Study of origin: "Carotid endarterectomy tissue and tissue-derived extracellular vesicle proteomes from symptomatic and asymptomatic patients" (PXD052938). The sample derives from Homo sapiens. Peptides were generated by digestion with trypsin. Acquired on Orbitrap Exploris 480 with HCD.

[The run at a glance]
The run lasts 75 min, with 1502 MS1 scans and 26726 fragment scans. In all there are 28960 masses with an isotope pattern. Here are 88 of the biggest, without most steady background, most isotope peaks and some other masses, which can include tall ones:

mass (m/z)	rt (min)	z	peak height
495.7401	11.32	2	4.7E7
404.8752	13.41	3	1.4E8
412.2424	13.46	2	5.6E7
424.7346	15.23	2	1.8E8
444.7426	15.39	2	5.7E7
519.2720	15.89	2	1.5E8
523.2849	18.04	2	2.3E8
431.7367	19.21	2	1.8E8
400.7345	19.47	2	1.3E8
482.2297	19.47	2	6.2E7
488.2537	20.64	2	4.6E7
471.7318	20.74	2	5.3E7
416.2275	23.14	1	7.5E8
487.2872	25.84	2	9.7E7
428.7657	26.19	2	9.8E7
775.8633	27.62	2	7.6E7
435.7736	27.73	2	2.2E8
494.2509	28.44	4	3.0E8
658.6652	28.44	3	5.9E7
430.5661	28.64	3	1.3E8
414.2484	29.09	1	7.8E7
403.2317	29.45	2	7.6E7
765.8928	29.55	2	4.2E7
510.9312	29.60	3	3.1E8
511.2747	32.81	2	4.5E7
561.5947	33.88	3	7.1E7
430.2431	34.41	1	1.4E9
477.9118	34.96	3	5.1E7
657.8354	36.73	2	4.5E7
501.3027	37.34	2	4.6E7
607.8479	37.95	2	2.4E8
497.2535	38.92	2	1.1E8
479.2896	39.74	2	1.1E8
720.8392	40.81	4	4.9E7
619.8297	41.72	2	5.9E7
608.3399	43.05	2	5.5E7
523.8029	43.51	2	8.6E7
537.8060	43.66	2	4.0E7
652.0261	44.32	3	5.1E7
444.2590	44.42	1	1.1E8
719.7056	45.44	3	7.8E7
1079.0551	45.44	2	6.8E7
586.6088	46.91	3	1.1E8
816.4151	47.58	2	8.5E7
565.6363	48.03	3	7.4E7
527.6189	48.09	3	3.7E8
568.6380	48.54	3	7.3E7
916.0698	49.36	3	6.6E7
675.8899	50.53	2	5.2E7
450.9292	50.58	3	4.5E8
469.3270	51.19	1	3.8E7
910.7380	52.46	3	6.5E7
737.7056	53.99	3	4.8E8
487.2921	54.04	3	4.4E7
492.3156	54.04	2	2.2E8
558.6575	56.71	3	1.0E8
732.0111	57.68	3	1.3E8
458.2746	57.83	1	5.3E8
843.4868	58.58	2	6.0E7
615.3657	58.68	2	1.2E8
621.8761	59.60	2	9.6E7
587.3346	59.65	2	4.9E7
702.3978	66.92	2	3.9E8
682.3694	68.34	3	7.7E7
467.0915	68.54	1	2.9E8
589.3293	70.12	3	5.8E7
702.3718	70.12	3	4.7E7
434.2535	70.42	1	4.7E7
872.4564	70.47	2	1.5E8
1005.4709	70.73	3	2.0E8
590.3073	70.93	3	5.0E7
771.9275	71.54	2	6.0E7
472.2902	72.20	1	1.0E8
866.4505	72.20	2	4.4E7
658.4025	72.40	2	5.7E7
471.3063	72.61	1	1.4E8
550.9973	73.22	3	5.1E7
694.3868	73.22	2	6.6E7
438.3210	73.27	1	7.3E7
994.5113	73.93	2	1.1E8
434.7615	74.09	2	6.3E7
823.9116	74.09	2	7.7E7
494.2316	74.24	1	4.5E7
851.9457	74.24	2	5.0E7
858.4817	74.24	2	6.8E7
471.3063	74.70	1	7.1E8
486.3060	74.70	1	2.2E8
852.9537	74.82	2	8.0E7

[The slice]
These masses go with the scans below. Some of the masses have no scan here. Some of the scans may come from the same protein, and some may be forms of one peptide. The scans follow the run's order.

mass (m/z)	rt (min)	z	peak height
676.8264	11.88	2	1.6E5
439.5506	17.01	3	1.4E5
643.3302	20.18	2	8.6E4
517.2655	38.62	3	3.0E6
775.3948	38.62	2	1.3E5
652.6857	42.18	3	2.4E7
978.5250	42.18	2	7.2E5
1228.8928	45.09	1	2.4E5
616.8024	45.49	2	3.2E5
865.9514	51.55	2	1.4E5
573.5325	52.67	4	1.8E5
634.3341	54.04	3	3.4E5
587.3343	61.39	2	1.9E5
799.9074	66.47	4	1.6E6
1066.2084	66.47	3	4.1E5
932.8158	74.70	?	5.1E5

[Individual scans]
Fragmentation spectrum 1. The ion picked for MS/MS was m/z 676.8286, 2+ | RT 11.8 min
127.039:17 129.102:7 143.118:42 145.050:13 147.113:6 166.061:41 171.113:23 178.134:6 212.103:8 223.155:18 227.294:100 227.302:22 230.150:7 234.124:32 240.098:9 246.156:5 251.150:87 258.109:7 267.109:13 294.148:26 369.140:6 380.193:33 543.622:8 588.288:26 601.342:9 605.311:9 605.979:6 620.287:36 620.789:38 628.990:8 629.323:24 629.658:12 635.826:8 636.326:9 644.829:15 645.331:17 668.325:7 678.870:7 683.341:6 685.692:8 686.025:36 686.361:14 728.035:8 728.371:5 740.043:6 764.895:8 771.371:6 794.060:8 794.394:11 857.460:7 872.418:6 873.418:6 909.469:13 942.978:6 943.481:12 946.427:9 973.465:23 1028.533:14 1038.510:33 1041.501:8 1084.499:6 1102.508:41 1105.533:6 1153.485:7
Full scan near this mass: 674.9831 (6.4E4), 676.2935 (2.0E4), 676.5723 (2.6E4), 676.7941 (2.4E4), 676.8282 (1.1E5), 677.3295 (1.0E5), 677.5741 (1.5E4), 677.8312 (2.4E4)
Matched peaks:
y_1	147.113
y_2	294.148
y_6	771.371
y_7	872.418
y_8	973.465
y_9	1102.508
y_10 2+	620.287
b_2	251.150
b_3	380.193
b_8	946.427
y_1-H2O	129.102
y_2-CH4SO	230.150
y_8-CH4SO	909.469
y_9-CH4SO	1038.510
y_9-H2O	1084.499
y_10-CH4SO 2+	588.288
b_9-H2O	1041.501
a_2	223.155
precursor-CH4SO 2+	644.829
y_10 2+ isotope	620.789
precursor-CH4SO 2+ isotope	645.331
y_7 isotope	873.418
Peptide: IHETTYNSIM(+15.99)K (99%)
From: Actin, aortic smooth muscle (ACTA2, P62736) (or a close relative)

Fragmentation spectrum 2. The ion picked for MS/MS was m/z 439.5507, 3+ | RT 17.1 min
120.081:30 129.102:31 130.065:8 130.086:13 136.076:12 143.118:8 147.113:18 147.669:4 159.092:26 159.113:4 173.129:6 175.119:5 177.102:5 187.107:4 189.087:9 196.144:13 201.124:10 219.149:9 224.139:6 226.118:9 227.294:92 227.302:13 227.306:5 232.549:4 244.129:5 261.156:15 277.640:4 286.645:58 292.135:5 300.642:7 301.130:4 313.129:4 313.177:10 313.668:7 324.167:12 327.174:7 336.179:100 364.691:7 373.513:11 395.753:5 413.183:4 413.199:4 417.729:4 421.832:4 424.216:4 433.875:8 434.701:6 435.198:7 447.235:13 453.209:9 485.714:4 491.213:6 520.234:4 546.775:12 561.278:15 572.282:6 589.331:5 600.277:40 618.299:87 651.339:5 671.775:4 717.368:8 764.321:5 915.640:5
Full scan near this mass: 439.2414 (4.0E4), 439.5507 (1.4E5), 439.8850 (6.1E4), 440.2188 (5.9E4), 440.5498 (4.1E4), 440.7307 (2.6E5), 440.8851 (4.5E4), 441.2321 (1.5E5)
Matched peaks:
y_1	147.113
y_2	261.156
y_3	447.235
y_4	561.278
y_5	618.299
y_6	717.368
b_2	324.167
b_3	453.209
b_4	600.277
b_4 2+	300.642
y_1-H2O	129.102
y_1-NH3	130.086
y_2-NH3	244.129
b_3-H2O	435.198
b_8-NH3 2+	520.234
a_4	572.282
precursor-NH3 3+	433.875
immonium F	120.081
immonium W	159.092
Peptide: HK(+58.01)EFVGNWNK (75%)
From: Lactadherin (MFGE8, Q08431), if the peptide is right

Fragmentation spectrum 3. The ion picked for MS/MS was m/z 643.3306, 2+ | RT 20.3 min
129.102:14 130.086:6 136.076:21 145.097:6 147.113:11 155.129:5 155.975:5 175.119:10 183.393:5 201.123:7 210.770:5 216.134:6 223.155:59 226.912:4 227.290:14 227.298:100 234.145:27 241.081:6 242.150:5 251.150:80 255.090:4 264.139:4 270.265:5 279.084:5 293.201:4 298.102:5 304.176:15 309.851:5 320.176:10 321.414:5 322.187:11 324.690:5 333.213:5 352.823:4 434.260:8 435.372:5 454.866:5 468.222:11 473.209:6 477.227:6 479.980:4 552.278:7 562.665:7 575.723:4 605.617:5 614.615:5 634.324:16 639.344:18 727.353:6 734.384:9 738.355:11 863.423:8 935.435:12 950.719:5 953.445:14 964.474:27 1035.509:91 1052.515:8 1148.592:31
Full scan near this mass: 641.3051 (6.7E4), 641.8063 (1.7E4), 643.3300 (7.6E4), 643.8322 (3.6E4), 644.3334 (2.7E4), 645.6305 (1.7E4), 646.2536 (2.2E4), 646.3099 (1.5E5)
Matched peaks:
y_1	147.113
y_2	234.145
y_3	333.213
y_4	434.260
y_6	734.384
y_7	863.423
y_8	964.474
y_9	1035.509
y_10	1148.592
b_2	251.150
b_3	322.187
b_5	552.278
b_6	738.355
b_8	953.445
b_8 2+	477.227
b_9	1052.515
y_1-H2O	129.102
y_1-NH3	130.086
y_2-H2O	216.134
b_3-H2O	304.176
b_8-H2O	935.435
b_8-H2O 2+	468.222
a_2	223.155
precursor-H2O 2+	634.324
TV internal	201.123
Peptide: HLATEWNTVSK (99%)
From: Lysophosphatidic acid receptor 1 (LPAR1, Q92633)

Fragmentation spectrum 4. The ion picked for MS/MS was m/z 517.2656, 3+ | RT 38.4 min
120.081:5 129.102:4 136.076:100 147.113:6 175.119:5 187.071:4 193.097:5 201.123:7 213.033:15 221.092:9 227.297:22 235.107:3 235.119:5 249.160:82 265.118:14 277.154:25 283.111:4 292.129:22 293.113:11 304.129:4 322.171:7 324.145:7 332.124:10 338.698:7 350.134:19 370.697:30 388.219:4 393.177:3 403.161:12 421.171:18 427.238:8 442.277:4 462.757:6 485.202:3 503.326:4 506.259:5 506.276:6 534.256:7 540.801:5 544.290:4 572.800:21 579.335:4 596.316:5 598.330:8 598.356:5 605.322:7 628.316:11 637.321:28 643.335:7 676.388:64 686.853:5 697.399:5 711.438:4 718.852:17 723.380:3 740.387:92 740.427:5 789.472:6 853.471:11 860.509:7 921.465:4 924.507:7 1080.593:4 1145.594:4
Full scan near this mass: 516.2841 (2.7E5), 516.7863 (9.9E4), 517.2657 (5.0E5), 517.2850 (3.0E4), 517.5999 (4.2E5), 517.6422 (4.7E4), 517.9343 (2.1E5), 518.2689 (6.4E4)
Matched peaks:
y_1	175.119
y_4	506.276
y_5	643.335
y_5 2+	322.171
y_6	740.387
y_6 2+	370.697
y_7	853.471
y_7 2+	427.238
y_8	924.507
y_8 2+	462.757
y_9 2+	544.290
y_10 2+	572.800
y_11 2+	637.321
y_12 2+	718.852
b_2	277.154
y_4-CH4SO	442.277
y_5-CH4SO	579.335
y_6-CH4SO	676.388
y_6-CH4SO 2+	338.698
y_7-CH4SO	789.472
y_8-CH4SO	860.509
y_10-CH4SO	1080.593
y_10-CH4SO 2+	540.801
y_11-CH4SO 2+	605.322
y_11-H2O 2+	628.316
y_12-CH4SO 2+	686.853
a_2	249.160
EG internal	187.071
GY-CO internal	193.097
GY internal	221.092
YA internal	235.107
PH internal	235.119
YE-CO internal	265.118
GYA internal	292.129
YE internal	293.113
YEG-H2O internal	332.124
YEG internal	350.134
EGYA internal	421.171
immonium Y	136.076
Peptide: IYEGYALPHAIM(+15.99)R (99%)
From: Actin, aortic smooth muscle (ACTA2, P62736) (or a close relative)

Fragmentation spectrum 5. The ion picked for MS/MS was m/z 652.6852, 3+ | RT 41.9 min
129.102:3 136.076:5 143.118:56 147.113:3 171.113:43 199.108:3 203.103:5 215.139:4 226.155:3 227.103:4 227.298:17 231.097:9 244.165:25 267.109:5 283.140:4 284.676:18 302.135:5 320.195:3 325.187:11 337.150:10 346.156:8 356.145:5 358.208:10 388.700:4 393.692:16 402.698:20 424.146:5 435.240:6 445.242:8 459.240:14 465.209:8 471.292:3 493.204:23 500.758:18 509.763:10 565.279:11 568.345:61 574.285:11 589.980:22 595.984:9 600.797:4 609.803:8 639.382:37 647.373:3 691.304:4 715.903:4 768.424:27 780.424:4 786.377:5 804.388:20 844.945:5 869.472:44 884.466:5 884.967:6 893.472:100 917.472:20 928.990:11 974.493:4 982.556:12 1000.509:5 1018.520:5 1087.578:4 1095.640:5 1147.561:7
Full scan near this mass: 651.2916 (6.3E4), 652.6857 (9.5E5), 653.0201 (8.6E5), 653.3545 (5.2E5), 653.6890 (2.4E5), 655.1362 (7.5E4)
Matched peaks:
y_1	147.113
y_2	244.165
y_3	358.208
y_4	471.292
y_5	568.345
y_5 2+	284.676
y_6	639.382
y_6 2+	320.195
y_7	768.424
y_8	869.472
y_8 2+	435.240
y_9	982.556
y_10	1095.640
y_12 2+	647.373
y_13 2+	715.903
y_14 2+	780.424
y_15 2+	844.945
y_16 2+	893.472
y_16 3+	595.984
y_17 2+	928.990
b_2	171.113
b_9	974.493
b_10	1087.578
y_1-H2O	129.102
y_2-H2O	226.155
y_16-H2O 2+	884.466
y_16-NH3 2+	884.967
a_2	143.118
PT internal	199.108
TE-CO internal	203.103
TL internal	215.139
PE internal	227.103
TE internal	231.097
EH internal	267.109
TEA internal	302.135
PLN internal	325.187
PEE internal	356.145
EHPT internal	465.209
PEEH internal	493.204
PEEHPT internal	691.304
Peptide: VAPEEHPTLLTEAPLNPK (99%)
From: Actin, aortic smooth muscle (ACTA2, P62736) (or a close relative)

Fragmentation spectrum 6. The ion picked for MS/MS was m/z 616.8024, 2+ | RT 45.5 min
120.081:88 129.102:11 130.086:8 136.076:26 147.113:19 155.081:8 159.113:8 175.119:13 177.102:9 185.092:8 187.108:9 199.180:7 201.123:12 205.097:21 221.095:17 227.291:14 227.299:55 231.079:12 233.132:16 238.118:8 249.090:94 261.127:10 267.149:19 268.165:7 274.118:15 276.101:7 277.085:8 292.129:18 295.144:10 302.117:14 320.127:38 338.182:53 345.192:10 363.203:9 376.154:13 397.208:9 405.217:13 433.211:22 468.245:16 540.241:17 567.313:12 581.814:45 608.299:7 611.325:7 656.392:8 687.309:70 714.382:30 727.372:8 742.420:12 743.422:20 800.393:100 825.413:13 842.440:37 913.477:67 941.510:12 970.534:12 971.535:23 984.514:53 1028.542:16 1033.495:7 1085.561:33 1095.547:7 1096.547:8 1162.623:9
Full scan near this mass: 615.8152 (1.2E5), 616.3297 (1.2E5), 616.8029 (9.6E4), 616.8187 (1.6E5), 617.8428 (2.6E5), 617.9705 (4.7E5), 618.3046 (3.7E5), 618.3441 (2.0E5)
Matched peaks:
y_1	175.119
y_2	338.182
y_4	540.241
y_5	687.309
y_6	800.393
y_7	913.477
y_8	984.514
y_9	1085.561
b_2	249.090
b_3	320.127
b_4	433.211
b_2-CH4SO	185.092
b_2-H2O	231.079
b_3-H2O	302.117
a_2	221.095
a_3	292.129
a_4	405.217
immonium F	120.081
immonium Y	136.076
Peptide: M(+15.99)TAIIFSDYR (99%)
From: Golgi apparatus protein 1 (GLG1, Q92896)

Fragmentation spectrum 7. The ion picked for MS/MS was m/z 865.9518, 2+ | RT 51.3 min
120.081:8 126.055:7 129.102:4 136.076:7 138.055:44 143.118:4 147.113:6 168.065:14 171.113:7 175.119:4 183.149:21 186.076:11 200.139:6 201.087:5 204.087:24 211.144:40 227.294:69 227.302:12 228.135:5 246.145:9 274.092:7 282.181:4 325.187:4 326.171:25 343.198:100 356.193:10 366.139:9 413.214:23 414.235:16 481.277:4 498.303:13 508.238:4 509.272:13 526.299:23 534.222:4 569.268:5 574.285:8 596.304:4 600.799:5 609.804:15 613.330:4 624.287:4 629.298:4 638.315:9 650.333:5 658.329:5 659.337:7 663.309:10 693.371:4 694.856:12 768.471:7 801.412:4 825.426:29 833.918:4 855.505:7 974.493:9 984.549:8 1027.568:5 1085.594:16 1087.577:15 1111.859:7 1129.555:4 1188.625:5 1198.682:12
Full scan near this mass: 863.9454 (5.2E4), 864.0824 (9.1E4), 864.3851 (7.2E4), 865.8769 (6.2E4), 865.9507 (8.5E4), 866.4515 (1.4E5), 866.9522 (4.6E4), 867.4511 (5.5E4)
Compared with scan 5, the neutral mass is about 225.14 Da lighter. Recurring here: scan 5's b_2, b_9 and b_10. Moved by the same mass: that scan's y_4 to 246.145 (y_2 here), y_5 to 343.198 (y_3 here), y_6 to 414.235 (y_4 here).
Matched peaks:
y_2	246.145
y_3	343.198
y_4	414.235
b_2	171.113
b_6	663.309
b_9	974.493
b_10	1087.577
b_11	1188.625
b_12 2+	659.337
b_13 2+	694.856
y_2-H2O	228.135
y_3-H2O	325.187
y_3-NH3	326.171
b_5-H2O	508.238
b_12-H2O 2+	650.333
a_2	143.118
APL internal	282.181
Peptide: VAPEEHPTLLTEAPLN (99%)
From: Actin, aortic smooth muscle (ACTA2, P62736) (or a close relative)

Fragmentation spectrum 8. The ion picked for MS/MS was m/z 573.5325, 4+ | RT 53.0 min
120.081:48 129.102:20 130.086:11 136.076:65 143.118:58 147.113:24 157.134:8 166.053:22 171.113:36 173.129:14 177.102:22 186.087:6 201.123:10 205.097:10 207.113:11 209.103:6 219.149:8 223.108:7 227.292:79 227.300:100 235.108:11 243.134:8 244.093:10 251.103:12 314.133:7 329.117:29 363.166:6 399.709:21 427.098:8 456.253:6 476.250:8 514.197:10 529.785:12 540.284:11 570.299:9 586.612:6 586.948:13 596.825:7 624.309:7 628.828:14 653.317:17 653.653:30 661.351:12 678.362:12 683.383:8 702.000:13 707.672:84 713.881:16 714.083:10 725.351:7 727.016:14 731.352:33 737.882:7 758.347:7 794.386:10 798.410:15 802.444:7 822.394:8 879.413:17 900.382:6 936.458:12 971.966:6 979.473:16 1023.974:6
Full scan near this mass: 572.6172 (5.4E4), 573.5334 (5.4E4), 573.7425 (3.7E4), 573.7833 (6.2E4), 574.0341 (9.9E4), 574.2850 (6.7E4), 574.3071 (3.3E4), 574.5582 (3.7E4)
Matched peaks:
y_1	147.113
y_5	661.351
y_6	798.410
y_6 2+	399.709
y_7 2+	456.253
y_8 2+	529.785
y_11 2+	725.351
y_13 2+	822.394
y_14 2+	879.413
y_14 3+	586.612
y_15 3+	624.309
y_16 2+	979.473
y_16 3+	653.317
y_17 3+	707.672
y_18 3+	731.352
b_2	171.113
y_1-H2O	129.102
y_1-NH3	130.086
a_2	143.118
SL-CO internal	173.129
SL internal	201.123
AY-CO internal	207.113
YS-CO internal	223.108
AY internal	235.108
YS internal	251.103
immonium F	120.081
immonium Y	136.076
y_14 3+ isotope	586.948
y_16 3+ isotope	653.653
Peptide: VAYSLNGHEFDFIHDVNK(+58.01)K (70%)
From: Lactadherin (MFGE8, Q08431), if the peptide is right

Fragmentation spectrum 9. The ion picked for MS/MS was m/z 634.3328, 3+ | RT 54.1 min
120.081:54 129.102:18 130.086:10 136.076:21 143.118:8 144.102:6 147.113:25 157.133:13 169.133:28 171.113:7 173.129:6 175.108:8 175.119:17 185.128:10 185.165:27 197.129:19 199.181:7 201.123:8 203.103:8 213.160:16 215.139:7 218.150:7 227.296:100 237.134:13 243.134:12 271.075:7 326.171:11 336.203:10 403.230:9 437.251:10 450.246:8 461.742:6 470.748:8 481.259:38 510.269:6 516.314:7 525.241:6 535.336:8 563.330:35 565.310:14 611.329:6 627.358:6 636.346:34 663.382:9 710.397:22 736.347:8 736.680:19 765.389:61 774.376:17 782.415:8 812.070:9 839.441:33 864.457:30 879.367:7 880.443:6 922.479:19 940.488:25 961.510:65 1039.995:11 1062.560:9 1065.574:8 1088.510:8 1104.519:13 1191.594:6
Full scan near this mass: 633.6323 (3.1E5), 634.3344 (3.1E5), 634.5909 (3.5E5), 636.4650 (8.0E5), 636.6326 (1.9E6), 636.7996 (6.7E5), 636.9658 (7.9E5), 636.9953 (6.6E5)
Matched peaks:
y_1	175.119
y_3	437.251
y_4	565.310
y_5	636.346
y_6	765.389
y_7	864.457
y_8	961.510
y_8 2+	481.259
y_9	1062.560
y_10	1191.594
b_2	237.134
b_3	336.203
b_4	450.246
b_5	563.330
b_6	710.397
b_7	839.441
b_8	940.488
b_8 2+	470.748
b_8-H2O	922.479
b_8-H2O 2+	461.742
b_9-H2O 2+	510.269
a_5	535.336
PV-CO internal	169.133
PV internal	197.129
PVE internal	326.171
immonium F	120.081
immonium Y	136.076
Peptide: VHVNLFETPVEAQYVR (99%)
From: Lactadherin (MFGE8, Q08431)

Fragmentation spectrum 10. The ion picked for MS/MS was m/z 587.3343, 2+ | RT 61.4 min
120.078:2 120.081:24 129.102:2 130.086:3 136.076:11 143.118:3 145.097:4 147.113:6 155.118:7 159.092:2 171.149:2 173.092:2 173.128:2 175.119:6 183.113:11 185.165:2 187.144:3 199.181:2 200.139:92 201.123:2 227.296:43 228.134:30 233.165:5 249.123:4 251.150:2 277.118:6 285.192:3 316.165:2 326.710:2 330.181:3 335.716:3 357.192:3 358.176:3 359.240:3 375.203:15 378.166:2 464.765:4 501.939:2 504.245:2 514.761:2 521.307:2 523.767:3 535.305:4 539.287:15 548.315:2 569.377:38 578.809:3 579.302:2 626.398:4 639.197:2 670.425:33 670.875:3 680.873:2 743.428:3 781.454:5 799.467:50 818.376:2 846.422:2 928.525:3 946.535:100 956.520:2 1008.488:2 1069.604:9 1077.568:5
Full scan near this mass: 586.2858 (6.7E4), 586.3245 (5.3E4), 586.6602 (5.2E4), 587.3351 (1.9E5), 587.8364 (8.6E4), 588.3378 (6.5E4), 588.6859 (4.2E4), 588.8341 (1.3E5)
Matched peaks:
y_1	175.119
y_3	359.240
y_5	569.377
y_5 2+	285.192
y_6	670.425
y_6 2+	335.716
y_7	799.467
y_8	946.535
b_2	228.134
b_3	375.203
b_4	504.245
y_6-H2O 2+	326.710
y_7-H2O	781.454
y_8-H2O 2+	464.765
y_9-H2O 2+	521.307
b_3-H2O	357.192
b_3-NH3	358.176
a_2	200.139
FE-CO internal	249.123
FE internal	277.118
FET internal	378.166
immonium F	120.081
Peptide: NLFETPILAR (99%)
From: Lactadherin (MFGE8, Q08431)

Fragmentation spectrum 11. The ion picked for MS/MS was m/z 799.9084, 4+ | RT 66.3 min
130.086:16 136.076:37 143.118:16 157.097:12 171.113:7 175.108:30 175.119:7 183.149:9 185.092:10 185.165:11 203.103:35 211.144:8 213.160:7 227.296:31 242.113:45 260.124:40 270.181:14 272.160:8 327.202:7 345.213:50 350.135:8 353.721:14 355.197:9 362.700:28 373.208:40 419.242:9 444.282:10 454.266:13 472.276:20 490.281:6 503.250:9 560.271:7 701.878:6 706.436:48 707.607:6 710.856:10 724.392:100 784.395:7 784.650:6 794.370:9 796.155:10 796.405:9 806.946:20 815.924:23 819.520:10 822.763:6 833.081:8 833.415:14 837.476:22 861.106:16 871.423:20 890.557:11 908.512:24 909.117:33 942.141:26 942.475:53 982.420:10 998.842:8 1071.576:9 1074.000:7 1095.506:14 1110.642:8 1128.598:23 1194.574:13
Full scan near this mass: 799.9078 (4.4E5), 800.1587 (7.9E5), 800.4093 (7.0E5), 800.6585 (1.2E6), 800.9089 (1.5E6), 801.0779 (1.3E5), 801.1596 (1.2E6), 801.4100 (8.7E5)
Matched peaks:
y_1	175.119
y_3	419.242
y_4	490.281
y_6	724.392
y_6 2+	362.700
y_7	837.476
y_8	908.512
y_9	1071.576
y_10	1128.598
y_12 2+	710.856
y_14 2+	815.924
y_23 3+	833.081
y_24 3+	871.423
y_25 3+	909.117
y_26 3+	942.141
y_28 3+	998.842
b_2	203.103
b_3	260.124
b_4	373.208
b_5	472.276
b_2-H2O	185.092
b_3-H2O	242.113
b_4-H2O	355.197
b_5-H2O	454.266
a_2	175.108
a_4	345.213
a_5	444.282
GI-CO internal	143.118
GV internal	157.097
GI internal	171.113
PI-CO internal	183.149
IV-CO internal	185.165
PI internal	211.144
IV internal	213.160
GIV internal	270.181
TGI internal	272.160
YEG internal	350.135
PIYE internal	503.250
PIYEG internal	560.271
immonium Y	136.076
y_23 3+ isotope	833.415
y_26 3+ isotope	942.475
Peptide: TTGIVLDSGDGVTHNVPIYEGYALPHAIMR (99%)
From: Actin, aortic smooth muscle (ACTA2, P62736) (or a close relative)

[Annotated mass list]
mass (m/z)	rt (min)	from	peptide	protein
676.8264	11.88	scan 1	IHETTYNSIM(+15.99)K	ACTA2 (or a close relative)
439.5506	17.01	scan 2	HK(+58.01)EFVGNWNK (uncertain)	MFGE8, if the peptide is right
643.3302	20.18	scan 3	HLATEWNTVSK	LPAR1
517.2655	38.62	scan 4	IYEGYALPHAIM(+15.99)R	ACTA2 (or a close relative)
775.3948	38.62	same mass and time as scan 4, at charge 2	IYEGYALPHAIM(+15.99)R	ACTA2 (or a close relative)
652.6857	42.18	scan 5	VAPEEHPTLLTEAPLNPK	ACTA2 (or a close relative)
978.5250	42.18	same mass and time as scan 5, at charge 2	VAPEEHPTLLTEAPLNPK	ACTA2 (or a close relative)
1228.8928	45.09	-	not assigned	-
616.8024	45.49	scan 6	M(+15.99)TAIIFSDYR	GLG1
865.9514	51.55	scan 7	VAPEEHPTLLTEAPLN	ACTA2 (or a close relative)
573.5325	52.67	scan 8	VAYSLNGHEFDFIHDVNK(+58.01)K (uncertain)	MFGE8, if the peptide is right
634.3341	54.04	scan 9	VHVNLFETPVEAQYVR	MFGE8
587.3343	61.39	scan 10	NLFETPILAR	MFGE8
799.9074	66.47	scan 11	TTGIVLDSGDGVTHNVPIYEGYALPHAIMR	ACTA2 (or a close relative)
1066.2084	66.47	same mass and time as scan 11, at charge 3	TTGIVLDSGDGVTHNVPIYEGYALPHAIMR	ACTA2 (or a close relative)
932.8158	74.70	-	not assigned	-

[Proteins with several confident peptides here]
- Scans 1, 4, 5, 7 and 11: 5 peptides of Actin, aortic smooth muscle (ACTA2, P62736). These scans cover residues 98-115, 150-179 and 276-286 of its 377 residues. Each could also come from a close relative.
- Scans 9 and 10: 2 peptides of Lactadherin (MFGE8, Q08431). These scans cover residues 191-206 and 356-365 of its 387 residues. Scans 2 and 8 may belong here too.